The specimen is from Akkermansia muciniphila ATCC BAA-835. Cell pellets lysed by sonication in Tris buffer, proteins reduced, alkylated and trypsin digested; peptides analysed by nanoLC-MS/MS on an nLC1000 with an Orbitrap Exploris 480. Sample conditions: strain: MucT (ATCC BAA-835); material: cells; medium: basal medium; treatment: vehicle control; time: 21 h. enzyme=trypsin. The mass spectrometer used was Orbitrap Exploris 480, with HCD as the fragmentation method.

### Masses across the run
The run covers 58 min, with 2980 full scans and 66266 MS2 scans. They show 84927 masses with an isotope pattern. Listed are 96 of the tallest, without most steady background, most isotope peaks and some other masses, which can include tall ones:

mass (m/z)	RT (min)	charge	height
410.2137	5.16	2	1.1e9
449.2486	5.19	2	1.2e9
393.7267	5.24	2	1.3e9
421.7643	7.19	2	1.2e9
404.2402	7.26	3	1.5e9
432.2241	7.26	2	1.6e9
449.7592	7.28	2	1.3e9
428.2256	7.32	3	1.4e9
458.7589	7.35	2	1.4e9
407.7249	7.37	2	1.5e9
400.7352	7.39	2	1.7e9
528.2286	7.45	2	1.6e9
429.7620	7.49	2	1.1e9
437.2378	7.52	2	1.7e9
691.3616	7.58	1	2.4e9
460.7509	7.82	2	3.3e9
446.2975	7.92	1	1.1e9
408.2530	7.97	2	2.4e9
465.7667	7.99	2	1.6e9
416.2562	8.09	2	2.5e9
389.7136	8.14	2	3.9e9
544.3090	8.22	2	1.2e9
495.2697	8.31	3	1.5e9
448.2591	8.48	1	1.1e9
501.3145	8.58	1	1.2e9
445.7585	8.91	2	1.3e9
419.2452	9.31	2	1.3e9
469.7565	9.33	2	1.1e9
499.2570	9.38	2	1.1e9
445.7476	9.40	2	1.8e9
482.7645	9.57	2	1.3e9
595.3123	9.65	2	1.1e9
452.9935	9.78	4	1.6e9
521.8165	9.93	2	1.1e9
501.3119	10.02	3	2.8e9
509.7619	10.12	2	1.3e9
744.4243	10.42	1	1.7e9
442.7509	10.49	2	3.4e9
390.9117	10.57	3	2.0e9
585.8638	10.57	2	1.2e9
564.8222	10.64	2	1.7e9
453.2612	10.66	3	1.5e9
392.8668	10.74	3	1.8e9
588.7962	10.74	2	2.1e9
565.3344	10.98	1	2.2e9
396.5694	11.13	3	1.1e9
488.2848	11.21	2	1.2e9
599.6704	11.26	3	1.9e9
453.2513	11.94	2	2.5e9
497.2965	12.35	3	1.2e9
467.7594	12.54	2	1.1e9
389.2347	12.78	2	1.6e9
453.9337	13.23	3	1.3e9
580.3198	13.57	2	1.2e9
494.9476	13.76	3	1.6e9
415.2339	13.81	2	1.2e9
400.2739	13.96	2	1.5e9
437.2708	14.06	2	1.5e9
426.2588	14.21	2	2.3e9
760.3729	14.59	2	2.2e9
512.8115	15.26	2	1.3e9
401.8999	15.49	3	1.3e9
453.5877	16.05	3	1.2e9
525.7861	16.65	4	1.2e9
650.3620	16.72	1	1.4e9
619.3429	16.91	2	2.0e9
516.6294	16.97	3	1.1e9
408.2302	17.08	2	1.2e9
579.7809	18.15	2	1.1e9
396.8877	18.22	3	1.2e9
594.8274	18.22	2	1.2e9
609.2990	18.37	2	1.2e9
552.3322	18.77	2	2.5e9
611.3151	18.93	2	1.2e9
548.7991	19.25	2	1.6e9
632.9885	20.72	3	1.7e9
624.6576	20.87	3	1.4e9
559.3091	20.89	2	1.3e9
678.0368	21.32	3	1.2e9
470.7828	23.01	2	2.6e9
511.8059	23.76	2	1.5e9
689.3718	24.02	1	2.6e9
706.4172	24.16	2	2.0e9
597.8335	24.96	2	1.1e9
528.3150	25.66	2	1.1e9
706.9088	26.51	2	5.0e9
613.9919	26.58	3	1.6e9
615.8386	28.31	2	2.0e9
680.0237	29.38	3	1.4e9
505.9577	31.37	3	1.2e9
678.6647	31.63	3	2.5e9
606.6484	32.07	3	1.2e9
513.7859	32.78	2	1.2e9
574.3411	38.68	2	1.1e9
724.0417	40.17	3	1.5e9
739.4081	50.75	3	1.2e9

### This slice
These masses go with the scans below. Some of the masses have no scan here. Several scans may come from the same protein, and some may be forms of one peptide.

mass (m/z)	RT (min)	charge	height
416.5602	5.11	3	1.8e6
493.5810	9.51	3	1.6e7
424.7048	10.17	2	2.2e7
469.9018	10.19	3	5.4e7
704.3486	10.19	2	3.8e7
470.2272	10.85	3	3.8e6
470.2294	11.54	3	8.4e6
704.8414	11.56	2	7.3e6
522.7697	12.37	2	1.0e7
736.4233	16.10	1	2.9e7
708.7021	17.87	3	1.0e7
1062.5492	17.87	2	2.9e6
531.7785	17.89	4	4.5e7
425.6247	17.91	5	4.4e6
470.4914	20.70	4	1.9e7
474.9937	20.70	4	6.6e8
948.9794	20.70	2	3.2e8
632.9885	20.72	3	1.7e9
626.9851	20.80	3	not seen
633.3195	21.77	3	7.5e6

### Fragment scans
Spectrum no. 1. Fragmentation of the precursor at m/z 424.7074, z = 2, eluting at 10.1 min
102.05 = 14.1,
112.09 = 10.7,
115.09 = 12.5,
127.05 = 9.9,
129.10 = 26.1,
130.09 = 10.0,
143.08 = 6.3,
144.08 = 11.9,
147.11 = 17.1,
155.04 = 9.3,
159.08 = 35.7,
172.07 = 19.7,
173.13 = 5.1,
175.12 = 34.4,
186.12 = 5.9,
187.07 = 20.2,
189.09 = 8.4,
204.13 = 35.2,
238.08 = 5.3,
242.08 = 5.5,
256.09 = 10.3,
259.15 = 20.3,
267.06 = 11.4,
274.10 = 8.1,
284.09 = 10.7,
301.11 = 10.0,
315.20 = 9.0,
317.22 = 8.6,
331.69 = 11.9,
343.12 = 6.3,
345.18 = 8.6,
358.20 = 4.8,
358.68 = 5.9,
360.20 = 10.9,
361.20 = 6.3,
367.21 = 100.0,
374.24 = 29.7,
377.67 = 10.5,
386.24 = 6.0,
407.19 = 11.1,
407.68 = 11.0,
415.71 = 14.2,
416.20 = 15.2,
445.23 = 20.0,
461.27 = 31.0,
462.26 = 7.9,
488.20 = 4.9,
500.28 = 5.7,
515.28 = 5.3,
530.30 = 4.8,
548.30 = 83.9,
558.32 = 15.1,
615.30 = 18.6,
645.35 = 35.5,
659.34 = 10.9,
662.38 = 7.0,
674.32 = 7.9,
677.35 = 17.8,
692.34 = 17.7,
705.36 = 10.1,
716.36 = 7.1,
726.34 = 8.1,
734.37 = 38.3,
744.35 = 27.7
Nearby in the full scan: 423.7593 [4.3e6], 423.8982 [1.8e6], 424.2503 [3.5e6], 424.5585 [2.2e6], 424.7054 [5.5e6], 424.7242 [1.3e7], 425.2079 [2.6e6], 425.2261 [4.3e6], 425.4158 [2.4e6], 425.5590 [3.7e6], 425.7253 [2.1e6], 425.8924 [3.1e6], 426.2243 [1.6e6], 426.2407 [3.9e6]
Suggested sequence: NGESSGLGK [secure]
Protein: Large ribosomal subunit protein uL15 (rplO, B2UQM8)
Peak assignments: 102.05: imm. E, 129.10: y(1)-H2O, 130.09: y(1)-NH3, 144.08: a(2), 147.11: y(1), 155.04: b(2)-NH3, 172.07: b(2), 186.12: y(2)-H2O, 204.13: y(2), 256.09: internal-GES-H2O, 274.10: internal-GES, 284.09: b(3)-NH3, 301.11: b(3), 317.22: y(3), 345.18: internal-SSGL, 358.68: y(8)-H2O++, 374.24: y(4), 415.71: parent-H2O++, 461.27: y(5), 530.30: y(6)-H2O, 548.30: y(6), 659.34: y(7)-H2O, 677.35: y(7), 716.36: y(8)-H2O, 734.37: y(8)

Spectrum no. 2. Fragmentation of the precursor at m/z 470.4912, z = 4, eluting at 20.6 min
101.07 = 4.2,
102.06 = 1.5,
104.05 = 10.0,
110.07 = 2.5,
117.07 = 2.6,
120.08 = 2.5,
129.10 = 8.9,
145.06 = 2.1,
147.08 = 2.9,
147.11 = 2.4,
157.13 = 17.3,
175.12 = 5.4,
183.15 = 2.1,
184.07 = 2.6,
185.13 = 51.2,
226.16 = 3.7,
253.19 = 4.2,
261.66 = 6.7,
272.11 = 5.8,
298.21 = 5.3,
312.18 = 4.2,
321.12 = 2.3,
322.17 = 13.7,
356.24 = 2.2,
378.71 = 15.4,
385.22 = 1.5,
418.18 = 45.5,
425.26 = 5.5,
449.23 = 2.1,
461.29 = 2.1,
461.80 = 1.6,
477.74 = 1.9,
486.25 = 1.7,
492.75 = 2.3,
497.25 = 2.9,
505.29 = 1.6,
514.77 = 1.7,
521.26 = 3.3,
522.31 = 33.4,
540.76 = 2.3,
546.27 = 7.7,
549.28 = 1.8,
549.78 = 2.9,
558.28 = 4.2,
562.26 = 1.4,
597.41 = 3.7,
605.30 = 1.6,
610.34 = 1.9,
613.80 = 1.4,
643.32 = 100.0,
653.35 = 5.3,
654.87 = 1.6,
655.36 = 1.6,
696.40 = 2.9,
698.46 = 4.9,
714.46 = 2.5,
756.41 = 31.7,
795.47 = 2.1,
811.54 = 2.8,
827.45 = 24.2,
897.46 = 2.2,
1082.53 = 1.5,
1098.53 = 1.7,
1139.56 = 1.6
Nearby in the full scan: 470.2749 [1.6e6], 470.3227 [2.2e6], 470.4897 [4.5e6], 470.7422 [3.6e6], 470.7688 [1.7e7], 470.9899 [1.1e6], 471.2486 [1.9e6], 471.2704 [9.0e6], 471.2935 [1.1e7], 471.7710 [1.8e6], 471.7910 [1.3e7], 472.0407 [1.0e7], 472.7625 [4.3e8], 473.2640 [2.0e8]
Suggested sequence: SGGT(-h2o)IRPGFEGGQMPLHR [uncertain] or SGGTIRPGFE(-h2o)GGQMPLHR [outside chance] or S(-h2o)GGTIRPGFEGGQMPLHR [outside chance]
Protein: Large ribosomal subunit protein uL15 (rplO, B2UQM8)
Peak assignments (top candidate): 101.07: imm. Q, 102.06: imm. E, 104.05: imm. M, 110.07: imm. H, 117.07: a(2), 120.08: imm. F, 145.06: b(2), 175.12: y(1), 184.07: b(3)-H2O, 261.66: y(4)++, 312.18: y(2), 425.26: y(3), 492.75: b(10)++, 505.29: y(4)-NH3, 521.26: b(11)++, 522.31: y(4), 540.76: b(12)-H2O++, 613.80: b(13)++, 653.35: y(5), 1098.53: b(12)

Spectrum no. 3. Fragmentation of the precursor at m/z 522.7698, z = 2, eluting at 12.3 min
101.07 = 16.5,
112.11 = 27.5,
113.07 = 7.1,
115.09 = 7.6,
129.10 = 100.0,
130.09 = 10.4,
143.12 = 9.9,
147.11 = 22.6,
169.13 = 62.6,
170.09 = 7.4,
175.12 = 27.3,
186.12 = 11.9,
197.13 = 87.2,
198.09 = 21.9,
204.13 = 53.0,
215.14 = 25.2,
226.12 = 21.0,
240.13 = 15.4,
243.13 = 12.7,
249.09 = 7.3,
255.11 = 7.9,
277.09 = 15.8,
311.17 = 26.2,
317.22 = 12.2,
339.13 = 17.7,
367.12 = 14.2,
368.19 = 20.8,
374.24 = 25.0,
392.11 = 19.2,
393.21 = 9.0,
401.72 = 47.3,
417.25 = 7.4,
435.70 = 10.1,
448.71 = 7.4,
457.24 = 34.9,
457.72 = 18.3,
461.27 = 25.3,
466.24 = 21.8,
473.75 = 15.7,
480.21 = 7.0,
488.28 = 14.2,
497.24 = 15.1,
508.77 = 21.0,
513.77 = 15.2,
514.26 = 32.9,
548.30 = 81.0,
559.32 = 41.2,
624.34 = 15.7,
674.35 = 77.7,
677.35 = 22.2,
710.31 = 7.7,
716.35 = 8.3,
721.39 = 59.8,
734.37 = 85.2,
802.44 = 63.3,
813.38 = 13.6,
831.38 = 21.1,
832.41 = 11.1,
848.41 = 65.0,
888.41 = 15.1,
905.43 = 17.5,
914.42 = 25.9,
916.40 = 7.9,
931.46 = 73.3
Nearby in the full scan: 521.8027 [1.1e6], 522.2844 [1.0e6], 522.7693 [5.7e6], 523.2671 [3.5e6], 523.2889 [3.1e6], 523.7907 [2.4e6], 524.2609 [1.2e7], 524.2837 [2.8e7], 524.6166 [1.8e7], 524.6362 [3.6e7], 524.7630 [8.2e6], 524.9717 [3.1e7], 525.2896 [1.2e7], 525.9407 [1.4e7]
Relative to scan 1, this peptide measures about 196.12 Da heavier. Recurring here: scan 1's y(1), y(2), y(3), y(4), y(5), y(6), y(7) and y(8). Shifted by that mass: scan 1's b(2) to 368.19 (b(4) here), b(3) to 497.24 (b(5) here).
Suggested sequence: (+26)-LGNGESSGLGK [probable]
Protein: Large ribosomal subunit protein uL15 (rplO, B2UQM8)
Peak assignments: 112.11: a(1), 129.10: y(1)-H2O, 130.09: y(1)-NH3, 147.11: y(1), 169.13: a(2), 186.12: y(2)-H2O, 197.13: b(2), 204.13: y(2), 311.17: b(3), 317.22: y(3), 368.19: b(4), 374.24: y(4), 461.27: y(5), 480.21: b(5)-NH3, 497.24: b(5), 514.26: parent-NH3++, 548.30: y(6), 677.35: y(7), 710.31: b(8)-H2O, 716.35: y(8)-H2O, 734.37: y(8), 831.38: y(9)-NH3, 848.41: y(9), 888.41: y(10)-NH3, 905.43: y(10)

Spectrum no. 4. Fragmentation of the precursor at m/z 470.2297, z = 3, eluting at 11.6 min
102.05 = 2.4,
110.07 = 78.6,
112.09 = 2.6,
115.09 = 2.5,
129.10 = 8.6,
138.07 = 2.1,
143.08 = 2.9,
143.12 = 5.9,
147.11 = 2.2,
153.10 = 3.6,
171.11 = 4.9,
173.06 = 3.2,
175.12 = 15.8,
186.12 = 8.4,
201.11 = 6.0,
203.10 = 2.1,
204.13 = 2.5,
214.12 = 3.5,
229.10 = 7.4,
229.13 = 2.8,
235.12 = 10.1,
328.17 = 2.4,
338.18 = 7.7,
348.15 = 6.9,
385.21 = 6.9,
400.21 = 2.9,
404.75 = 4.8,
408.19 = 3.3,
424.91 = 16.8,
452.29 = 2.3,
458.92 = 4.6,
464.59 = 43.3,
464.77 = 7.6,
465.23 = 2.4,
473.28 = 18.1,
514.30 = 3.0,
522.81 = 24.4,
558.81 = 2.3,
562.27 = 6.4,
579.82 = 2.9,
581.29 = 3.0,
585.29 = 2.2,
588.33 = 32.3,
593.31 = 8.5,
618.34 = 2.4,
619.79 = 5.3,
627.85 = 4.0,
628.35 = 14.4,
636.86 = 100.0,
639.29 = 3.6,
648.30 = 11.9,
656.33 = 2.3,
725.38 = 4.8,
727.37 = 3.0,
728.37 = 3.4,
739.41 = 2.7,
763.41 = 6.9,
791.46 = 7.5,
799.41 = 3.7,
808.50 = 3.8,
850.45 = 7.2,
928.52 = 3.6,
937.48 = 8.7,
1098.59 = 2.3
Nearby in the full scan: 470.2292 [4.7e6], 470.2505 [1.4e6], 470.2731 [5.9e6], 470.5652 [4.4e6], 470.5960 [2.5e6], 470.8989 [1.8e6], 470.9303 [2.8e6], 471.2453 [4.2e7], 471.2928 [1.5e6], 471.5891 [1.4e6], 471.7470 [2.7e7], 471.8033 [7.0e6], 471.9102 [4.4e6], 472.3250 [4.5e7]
Suggested sequence: LGN(deam)GESSGLGKTCGK [probable]
Protein: Large ribosomal subunit protein uL15 (rplO, B2UQM8)
Peak assignments: 102.05: imm. E, 129.10: y(1)-H2O, 143.12: a(2), 147.11: y(1), 153.10: b(2)-H2O, 171.11: b(2), 186.12: y(2)-H2O, 204.13: y(2), 408.19: y(4), 562.27: y(12)++, 593.31: y(6), 619.79: y(13)++, 639.29: y(14)-H2O++, 648.30: y(14)++, 763.41: y(8), 850.45: y(9), 937.48: y(10)

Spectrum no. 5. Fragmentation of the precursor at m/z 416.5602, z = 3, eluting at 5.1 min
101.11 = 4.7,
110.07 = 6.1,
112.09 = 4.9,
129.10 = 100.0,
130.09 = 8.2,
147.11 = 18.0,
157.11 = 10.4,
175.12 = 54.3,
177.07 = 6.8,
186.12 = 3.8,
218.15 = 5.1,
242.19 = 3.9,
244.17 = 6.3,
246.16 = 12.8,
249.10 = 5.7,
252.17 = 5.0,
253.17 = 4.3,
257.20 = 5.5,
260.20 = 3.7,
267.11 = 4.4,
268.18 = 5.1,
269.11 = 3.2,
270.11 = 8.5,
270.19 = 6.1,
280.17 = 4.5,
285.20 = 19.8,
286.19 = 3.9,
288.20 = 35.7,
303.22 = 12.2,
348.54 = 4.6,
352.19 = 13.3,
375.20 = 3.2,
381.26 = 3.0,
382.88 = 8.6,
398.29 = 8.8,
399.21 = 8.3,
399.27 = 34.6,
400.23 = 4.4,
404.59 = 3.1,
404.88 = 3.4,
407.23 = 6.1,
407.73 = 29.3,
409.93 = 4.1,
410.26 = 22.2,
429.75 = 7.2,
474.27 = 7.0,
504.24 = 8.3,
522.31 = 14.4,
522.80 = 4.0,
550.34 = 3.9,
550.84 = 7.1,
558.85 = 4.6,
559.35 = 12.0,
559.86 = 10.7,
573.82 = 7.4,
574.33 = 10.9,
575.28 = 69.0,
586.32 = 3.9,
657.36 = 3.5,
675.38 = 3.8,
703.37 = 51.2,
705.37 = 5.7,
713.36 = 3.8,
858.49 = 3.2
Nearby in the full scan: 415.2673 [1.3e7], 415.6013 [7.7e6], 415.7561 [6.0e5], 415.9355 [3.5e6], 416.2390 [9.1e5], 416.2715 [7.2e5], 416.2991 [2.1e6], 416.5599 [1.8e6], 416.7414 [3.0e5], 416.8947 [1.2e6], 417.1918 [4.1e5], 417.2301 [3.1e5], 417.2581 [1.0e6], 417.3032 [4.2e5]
Suggested sequence: TCGKGNKGQKAR [favoured]
Protein: Large ribosomal subunit protein uL15 (rplO, B2UQM8), if the peptide is right
Peak assignments: 101.11: imm. K, 112.09: imm. R-NH3, 157.11: y(1)-H2O, 175.12: y(1), 177.07: a(2), 246.16: y(2), 280.17: y(5)++, 348.54: y(10)+++, 382.88: y(11)+++, 429.75: y(8)++, 522.31: y(10)++, 573.82: y(11)++, 858.49: y(8)

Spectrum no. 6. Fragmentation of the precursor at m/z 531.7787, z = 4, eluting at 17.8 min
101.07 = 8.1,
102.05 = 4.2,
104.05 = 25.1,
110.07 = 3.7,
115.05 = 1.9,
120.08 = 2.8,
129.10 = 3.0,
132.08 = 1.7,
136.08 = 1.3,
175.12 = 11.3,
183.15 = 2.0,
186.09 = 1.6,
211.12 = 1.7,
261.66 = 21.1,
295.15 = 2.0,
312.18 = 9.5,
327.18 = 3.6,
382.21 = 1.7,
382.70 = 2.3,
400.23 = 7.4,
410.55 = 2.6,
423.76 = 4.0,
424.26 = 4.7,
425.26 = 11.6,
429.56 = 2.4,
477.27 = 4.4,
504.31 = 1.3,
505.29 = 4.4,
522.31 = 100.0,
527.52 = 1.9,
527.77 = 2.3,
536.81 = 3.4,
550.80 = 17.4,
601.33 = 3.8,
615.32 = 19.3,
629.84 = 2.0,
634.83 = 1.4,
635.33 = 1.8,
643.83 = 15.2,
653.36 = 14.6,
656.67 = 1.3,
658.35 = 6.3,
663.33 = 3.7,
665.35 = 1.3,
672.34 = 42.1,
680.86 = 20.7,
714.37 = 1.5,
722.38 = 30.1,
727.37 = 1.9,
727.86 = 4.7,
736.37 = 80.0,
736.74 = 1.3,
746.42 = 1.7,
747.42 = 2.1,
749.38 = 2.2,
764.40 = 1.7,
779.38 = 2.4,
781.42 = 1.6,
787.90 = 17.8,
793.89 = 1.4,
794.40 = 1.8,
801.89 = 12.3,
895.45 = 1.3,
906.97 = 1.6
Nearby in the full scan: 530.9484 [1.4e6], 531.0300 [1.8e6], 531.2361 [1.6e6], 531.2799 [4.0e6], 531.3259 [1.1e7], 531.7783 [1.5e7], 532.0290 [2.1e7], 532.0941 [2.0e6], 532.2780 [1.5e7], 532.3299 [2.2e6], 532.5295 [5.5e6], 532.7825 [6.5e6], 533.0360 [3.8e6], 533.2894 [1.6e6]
Suggested sequence: ARSGGTIRPGFEGGQMPLHR [secure]
Protein: Large ribosomal subunit protein uL15 (rplO, B2UQM8)
Peak assignments: 101.07: imm. Q, 102.05: imm. E, 104.05: imm. M, 110.07: imm. H, 115.05: internal-GG, 120.08: imm. F, 175.12: y(1), 186.09: internal-GQ, 211.12: b(2)-NH3, 261.66: y(4)++, 295.15: y(2)-NH3, 312.18: y(2), 327.18: y(5)++, 382.70: y(6)-NH3++, 400.23: b(8)++, 410.55: b(12)+++, 425.26: y(3), 429.56: b(13)+++, 477.27: b(10)++, 504.31: y(4)-H2O, 505.29: y(4)-NH3, 522.31: y(4), 527.52: parent-NH3++++, 527.77: parent-NH3++++ 13C, 550.80: b(11)++, 615.32: b(12)++, 634.83: b(13)-H2O++, 635.33: b(13)-H2O++ 13C, 643.83: b(13)++, 653.36: y(5), 672.34: b(14)++, 727.37: b(15)-H2O++, 727.86: b(15)-NH3++, 736.37: b(15)++, 781.42: y(6), 801.89: b(16)++, 895.45: y(8), 906.97: b(18)++

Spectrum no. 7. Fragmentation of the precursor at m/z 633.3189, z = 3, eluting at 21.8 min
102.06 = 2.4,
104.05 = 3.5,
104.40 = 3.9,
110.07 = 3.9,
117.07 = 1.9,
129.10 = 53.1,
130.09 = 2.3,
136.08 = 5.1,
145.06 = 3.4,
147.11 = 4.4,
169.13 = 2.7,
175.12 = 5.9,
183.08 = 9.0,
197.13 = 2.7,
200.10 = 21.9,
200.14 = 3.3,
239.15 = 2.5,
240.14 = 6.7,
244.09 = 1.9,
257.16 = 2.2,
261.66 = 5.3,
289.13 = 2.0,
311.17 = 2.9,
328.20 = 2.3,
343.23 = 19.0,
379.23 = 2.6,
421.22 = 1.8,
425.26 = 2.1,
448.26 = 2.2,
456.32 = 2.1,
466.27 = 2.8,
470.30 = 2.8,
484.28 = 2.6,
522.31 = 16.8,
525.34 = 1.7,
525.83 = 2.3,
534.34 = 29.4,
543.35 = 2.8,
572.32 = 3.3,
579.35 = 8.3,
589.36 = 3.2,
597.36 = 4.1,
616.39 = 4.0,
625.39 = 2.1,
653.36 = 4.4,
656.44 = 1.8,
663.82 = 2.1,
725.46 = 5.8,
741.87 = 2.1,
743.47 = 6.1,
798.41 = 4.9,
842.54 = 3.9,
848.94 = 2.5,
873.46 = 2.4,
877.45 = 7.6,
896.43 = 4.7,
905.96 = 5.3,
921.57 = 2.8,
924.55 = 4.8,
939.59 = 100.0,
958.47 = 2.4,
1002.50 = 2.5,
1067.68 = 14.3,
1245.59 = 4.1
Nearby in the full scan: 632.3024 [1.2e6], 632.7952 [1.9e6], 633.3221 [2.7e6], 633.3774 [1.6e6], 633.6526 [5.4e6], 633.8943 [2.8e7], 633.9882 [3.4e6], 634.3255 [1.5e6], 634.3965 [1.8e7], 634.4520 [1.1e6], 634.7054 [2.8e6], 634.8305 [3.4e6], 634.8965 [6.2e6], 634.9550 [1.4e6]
Against scan 6, the neutral mass is about 226.15 Da lighter. Shared peaks include scan 6's y(1), y(3), y(4), y(4)++ and y(5).
Suggested sequence: SGGTIRPGFEGGQ(deam)MPLHR [probable]
Protein: Large ribosomal subunit protein uL15 (rplO, B2UQM8)
Peak assignments: 102.06: imm. E, 104.05: imm. M, 110.07: imm. H, 117.07: a(2), 145.06: b(2), 175.12: y(1), 261.66: y(4)++, 425.26: y(3), 522.31: y(4), 572.32: b(6), 653.36: y(5), 663.82: y(12)++, 741.87: y(13)++, 798.41: y(14)++, 848.94: y(15)++, 873.46: b(9), 877.45: y(16)++, 896.43: y(8), 905.96: y(17)++, 1002.50: b(10), 1245.59: b(13)

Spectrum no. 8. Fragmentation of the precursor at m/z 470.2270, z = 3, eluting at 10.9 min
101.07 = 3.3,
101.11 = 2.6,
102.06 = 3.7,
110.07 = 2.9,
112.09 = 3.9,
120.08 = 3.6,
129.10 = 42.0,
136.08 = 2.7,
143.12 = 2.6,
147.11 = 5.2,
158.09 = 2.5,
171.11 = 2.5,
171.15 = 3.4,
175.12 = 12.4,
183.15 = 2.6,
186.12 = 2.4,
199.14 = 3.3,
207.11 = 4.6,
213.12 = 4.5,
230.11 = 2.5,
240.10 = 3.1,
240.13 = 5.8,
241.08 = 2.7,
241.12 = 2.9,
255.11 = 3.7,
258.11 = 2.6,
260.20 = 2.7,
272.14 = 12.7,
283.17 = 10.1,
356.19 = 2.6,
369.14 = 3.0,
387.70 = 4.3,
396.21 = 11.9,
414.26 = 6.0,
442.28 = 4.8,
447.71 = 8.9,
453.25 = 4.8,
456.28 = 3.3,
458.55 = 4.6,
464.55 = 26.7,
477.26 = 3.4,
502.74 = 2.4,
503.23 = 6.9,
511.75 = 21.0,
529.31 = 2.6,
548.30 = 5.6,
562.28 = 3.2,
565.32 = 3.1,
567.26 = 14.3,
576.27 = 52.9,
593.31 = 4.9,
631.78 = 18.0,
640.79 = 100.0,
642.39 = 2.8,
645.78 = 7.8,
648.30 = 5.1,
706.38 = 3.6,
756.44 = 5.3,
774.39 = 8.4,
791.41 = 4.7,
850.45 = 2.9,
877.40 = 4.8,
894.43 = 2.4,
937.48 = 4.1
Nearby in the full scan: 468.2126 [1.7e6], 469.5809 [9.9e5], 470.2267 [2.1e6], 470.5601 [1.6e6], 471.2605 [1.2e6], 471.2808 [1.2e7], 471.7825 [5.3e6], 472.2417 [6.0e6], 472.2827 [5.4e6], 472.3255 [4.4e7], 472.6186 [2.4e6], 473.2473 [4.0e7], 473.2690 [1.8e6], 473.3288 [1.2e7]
Same precursor as scan 4. Shared peaks include scan 4's b(2), y(1), y(6), y(9), y(10), y(12)++ and y(14)++.
Suggested sequence: LGN(deam)GESSGLGKTCGK [favoured]
Protein: Large ribosomal subunit protein uL15 (rplO, B2UQM8), if the peptide is right
Peak assignments: 101.11: imm. K, 102.06: imm. E, 129.10: y(1)-H2O, 143.12: a(2), 147.11: y(1), 171.11: b(2), 186.12: y(2)-H2O, 464.55: parent-NH3+++, 562.28: y(12)++, 593.31: y(6), 631.78: b(14)++, 648.30: y(14)++, 850.45: y(9), 937.48: y(10)

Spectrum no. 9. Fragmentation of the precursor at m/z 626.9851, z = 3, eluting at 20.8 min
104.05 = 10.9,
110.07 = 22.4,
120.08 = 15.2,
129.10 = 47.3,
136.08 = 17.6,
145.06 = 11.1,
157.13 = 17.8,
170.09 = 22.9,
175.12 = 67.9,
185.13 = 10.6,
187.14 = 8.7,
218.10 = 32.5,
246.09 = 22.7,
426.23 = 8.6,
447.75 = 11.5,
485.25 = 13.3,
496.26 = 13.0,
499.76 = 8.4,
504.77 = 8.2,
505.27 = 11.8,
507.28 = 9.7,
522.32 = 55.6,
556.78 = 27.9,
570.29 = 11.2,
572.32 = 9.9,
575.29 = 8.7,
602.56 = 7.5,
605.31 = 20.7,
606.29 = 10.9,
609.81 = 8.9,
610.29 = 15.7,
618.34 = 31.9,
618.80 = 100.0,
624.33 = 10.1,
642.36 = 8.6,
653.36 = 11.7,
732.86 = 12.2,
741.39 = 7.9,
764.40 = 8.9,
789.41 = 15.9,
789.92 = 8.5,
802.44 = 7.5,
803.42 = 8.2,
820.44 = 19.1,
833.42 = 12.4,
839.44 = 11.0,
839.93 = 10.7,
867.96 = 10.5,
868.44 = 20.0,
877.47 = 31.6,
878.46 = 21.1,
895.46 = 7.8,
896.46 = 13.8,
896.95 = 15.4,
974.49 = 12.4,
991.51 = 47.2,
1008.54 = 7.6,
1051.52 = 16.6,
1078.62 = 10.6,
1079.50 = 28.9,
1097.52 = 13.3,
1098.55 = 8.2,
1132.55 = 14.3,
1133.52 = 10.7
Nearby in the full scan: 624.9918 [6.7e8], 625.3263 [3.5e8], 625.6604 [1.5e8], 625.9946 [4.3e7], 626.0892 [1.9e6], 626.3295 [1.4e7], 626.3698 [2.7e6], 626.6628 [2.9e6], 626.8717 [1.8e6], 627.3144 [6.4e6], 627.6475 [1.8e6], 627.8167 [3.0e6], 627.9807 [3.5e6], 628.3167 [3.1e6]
Relative to scan 7, this peptide measures about 19.00 Da lighter. Recurring here: that scan's b(2), b(6), y(1), y(4) and y(5). Moved by the same mass, divided by the ion's charge: that scan's y(15)++ to 839.44, y(16)++ to 867.96, y(17)++ to 896.46.
Suggested sequence: SGGTIRPGFE(-h2o)GGQMPLHR [favoured] or SGGT(-h2o)IRPGFEGGQMPLHR [outside chance]
Protein: Large ribosomal subunit protein uL15 (rplO, B2UQM8)
Peak assignments (top candidate): 104.05: imm. M, 110.07: imm. H, 120.08: imm. F, 145.06: b(2), 175.12: y(1), 522.32: y(4), 572.32: b(6), 653.36: y(5), 764.40: y(6)-NH3, 839.44: y(15)++, 867.96: y(16)++, 895.46: y(8), 896.46: y(17)++, 1098.55: b(12)

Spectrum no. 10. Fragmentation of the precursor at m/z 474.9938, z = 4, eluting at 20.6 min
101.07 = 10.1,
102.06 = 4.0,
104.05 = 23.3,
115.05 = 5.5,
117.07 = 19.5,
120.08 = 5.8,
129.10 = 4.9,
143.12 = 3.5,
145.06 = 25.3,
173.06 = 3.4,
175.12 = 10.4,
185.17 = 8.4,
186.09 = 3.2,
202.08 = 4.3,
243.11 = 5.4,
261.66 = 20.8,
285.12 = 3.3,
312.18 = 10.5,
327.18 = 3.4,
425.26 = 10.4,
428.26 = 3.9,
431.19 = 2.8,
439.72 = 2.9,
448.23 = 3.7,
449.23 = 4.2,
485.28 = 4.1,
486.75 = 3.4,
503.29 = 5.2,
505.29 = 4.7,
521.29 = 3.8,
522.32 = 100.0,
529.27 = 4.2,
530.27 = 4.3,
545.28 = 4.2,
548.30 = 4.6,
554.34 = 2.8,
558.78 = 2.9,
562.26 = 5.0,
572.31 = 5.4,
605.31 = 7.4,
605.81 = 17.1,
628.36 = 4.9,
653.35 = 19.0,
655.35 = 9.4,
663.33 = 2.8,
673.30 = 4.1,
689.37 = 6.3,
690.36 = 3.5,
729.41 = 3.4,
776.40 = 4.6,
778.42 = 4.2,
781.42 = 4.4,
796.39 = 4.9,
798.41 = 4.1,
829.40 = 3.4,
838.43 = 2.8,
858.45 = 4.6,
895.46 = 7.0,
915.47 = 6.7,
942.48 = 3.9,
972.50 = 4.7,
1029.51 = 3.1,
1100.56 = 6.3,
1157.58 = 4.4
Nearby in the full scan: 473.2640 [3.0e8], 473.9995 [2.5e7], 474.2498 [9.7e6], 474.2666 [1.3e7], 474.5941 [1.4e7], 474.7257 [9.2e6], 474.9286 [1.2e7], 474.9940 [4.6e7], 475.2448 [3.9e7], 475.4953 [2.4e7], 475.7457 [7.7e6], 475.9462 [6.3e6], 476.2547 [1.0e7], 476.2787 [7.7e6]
Compared with scan 7, the neutral mass is about 0.99 Da lighter. The peaks in common include scan 7's b(2), b(6), y(1), y(3), y(4), y(4)++ and y(5). Shifted by that mass, divided by the ion's charge: that scan's y(8) to 895.46, y(12)++ to 663.33.
Suggested sequence: SGGTIRPGFEGGQMPLHR [secure]
Protein: Large ribosomal subunit protein uL15 (rplO, B2UQM8)
Peak assignments: 101.07: imm. Q, 102.06: imm. E, 104.05: imm. M, 115.05: internal-GG, 117.07: a(2), 120.08: imm. F, 145.06: b(2), 175.12: y(1), 186.09: internal-GQ, 202.08: b(3), 243.11: internal-GGQ, 261.66: y(4)++, 285.12: b(4)-H2O, 312.18: y(2), 327.18: y(5)++, 425.26: y(3), 428.26: internal-GTIR, 431.19: internal-PGFE, 439.72: y(8)-NH3++, 448.23: y(8)++, 505.29: y(4)-NH3, 522.32: y(4), 530.27: b(11)++, 558.78: b(12)++, 572.31: b(6), 653.35: y(5), 663.33: y(12)++, 781.42: y(6), 838.43: y(7), 895.46: y(8)

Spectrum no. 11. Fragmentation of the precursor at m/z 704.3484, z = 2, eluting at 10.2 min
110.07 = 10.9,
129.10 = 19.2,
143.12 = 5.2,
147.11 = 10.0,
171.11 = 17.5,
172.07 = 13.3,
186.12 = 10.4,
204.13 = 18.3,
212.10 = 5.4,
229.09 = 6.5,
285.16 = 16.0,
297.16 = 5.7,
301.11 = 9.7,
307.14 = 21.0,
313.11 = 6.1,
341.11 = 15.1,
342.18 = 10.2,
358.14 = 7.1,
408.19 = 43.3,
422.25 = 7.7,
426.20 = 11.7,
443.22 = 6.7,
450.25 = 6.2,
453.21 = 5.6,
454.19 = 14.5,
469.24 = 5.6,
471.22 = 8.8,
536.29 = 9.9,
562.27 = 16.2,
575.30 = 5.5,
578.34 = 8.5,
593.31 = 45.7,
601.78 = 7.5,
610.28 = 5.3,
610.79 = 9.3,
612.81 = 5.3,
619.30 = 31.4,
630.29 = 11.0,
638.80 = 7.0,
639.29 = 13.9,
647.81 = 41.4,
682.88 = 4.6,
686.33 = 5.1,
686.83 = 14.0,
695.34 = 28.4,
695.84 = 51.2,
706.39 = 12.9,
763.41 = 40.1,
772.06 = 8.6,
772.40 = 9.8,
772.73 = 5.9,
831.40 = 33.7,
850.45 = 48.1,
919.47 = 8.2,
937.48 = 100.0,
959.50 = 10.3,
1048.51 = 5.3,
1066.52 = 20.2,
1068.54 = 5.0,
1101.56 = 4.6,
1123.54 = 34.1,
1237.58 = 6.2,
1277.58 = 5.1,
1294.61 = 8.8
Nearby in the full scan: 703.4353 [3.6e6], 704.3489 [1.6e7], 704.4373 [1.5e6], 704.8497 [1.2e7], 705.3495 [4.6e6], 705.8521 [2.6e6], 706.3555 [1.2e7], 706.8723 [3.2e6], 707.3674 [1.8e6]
Compared with scan 4, the neutral mass is about 0.99 Da lighter. Shared peaks include that scan's y(1), y(2), y(4), y(6), y(8), y(9), y(10) and y(12)++. Shifted by that mass, divided by the ion's charge: scan 4's y(13)++ to 619.30, y(14)++ to 647.81.
Suggested sequence: LGNGESSGLGKTCGK [secure]
Protein: Large ribosomal subunit protein uL15 (rplO, B2UQM8)
Peak assignments: 129.10: y(1)-H2O, 143.12: a(2), 147.11: y(1), 171.11: b(2), 172.07: internal-GN, 186.12: y(2)-H2O, 204.13: y(2), 229.09: internal-GNG, 285.16: b(3), 301.11: internal-NGE, 307.14: y(3), 342.18: b(4), 358.14: internal-GNGE, 408.19: y(4), 453.21: b(5)-H2O, 454.19: b(5)-NH3, 469.24: y(10)++, 471.22: b(5), 536.29: y(5), 562.27: y(12)++, 575.30: y(6)-H2O, 593.31: y(6), 610.79: y(13)-NH3++, 619.30: y(13)++, 638.80: y(14)-H2O++, 639.29: y(14)-NH3++, 647.81: y(14)++, 695.34: parent-H2O++, 706.39: y(7), 763.41: y(8), 850.45: y(9), 919.47: y(10)-H2O, 937.48: y(10), 1048.51: y(11)-H2O, 1066.52: y(11), 1101.56: b(12), 1123.54: y(12), 1237.58: y(13), 1277.58: y(14)-NH3, 1294.61: y(14)

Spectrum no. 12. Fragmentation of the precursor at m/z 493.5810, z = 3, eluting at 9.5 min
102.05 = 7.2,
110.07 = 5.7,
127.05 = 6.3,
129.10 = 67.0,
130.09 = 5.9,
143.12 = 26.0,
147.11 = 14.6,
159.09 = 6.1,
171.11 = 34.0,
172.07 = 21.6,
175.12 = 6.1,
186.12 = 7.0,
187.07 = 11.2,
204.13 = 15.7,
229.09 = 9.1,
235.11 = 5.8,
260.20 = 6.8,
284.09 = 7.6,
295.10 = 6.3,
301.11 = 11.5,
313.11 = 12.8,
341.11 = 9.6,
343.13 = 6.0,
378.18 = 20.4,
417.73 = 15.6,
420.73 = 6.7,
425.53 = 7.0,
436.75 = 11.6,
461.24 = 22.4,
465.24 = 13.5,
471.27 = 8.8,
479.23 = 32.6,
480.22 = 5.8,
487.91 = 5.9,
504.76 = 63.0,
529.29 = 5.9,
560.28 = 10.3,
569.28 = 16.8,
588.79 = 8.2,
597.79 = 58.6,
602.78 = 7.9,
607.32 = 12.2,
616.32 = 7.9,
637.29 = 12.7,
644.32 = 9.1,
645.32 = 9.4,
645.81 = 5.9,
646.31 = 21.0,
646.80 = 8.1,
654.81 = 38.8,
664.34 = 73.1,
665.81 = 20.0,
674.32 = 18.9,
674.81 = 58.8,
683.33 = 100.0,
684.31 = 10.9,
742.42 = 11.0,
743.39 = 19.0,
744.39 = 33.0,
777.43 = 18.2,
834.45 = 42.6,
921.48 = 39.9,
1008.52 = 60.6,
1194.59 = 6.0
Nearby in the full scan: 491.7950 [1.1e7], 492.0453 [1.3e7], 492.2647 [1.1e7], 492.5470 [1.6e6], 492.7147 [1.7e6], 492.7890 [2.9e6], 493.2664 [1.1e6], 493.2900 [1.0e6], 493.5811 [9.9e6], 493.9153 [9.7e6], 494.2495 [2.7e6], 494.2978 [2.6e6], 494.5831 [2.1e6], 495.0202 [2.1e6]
Against scan 11, the neutral mass is about 71.04 Da heavier. Shared peaks include that scan's b(2), y(1) and y(2). Moved by the same mass: that scan's y(3) to 378.18, y(4) to 479.23, y(5) to 607.32, y(6) to 664.34, y(7) to 777.43.
Suggested sequence: LGNGESSGLGKTC(pam)GK [favoured]
Protein: Large ribosomal subunit protein uL15 (rplO, B2UQM8), if the peptide is right
Peak assignments: 102.05: imm. E, 129.10: y(1)-H2O, 130.09: y(1)-NH3, 143.12: a(2), 147.11: y(1), 171.11: b(2), 172.07: internal-GN, 186.12: y(2)-H2O, 187.07: internal-GE, 204.13: y(2), 229.09: internal-GNG, 301.11: internal-NGE, 378.18: y(3), 417.73: y(8)++, 461.24: y(9)++, 479.23: y(4), 487.91: parent-NH3+++, 504.76: y(10)++, 560.28: y(11)-H2O++, 569.28: y(11)++, 588.79: y(12)-H2O++, 597.79: y(12)++, 607.32: y(5), 645.81: y(13)-H2O++, 646.31: y(13)-NH3++, 654.81: y(13)++, 664.34: y(6), 674.32: y(14)-H2O++, 674.81: y(14)-NH3++, 683.33: y(14)++, 777.43: y(7), 834.45: y(8), 921.48: y(9), 1008.52: y(10), 1194.59: y(12)

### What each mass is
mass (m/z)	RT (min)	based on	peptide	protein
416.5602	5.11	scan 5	TCGKGNKGQKAR (uncertain)	rplO, if the peptide is right
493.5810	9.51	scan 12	LGNGESSGLGKTC(pam)GK (uncertain)	rplO, if the peptide is right
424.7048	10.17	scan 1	NGESSGLGK	rplO
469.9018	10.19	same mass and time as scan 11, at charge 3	LGNGESSGLGKTCGK	rplO
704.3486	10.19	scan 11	LGNGESSGLGKTCGK	rplO
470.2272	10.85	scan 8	LGN(deam)GESSGLGKTCGK (uncertain)	rplO, if the peptide is right
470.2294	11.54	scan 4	LGN(deam)GESSGLGKTCGK	rplO
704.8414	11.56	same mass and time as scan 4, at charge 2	LGN(deam)GESSGLGKTCGK	rplO
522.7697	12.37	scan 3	(+26)-LGNGESSGLGK	rplO
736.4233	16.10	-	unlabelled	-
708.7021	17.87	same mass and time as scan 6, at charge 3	ARSGGTIRPGFEGGQMPLHR	rplO
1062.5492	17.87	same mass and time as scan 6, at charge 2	ARSGGTIRPGFEGGQMPLHR	rplO
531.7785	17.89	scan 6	ARSGGTIRPGFEGGQMPLHR	rplO
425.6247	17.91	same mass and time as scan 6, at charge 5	ARSGGTIRPGFEGGQMPLHR	rplO
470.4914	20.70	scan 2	SGGT(-h2o)IRPGFEGGQMPLHR (site uncertain)	rplO
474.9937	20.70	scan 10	SGGTIRPGFEGGQMPLHR	rplO
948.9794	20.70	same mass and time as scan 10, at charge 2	SGGTIRPGFEGGQMPLHR	rplO
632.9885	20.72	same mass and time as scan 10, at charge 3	SGGTIRPGFEGGQMPLHR	rplO
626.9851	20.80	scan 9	SGGTIRPGFE(-h2o)GGQMPLHR (site uncertain)	rplO
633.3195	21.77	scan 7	SGGTIRPGFEGGQ(deam)MPLHR	rplO

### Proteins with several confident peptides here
- Scans 1, 2, 3, 4, 6, 7, 9, 10 and 11: 5 peptides of Large ribosomal subunit protein uL15 (rplO, B2UQM8). These scans cover residues 20-34 and 41-60 of its 152 residues. Scans 5, 8 and 12 may belong here too.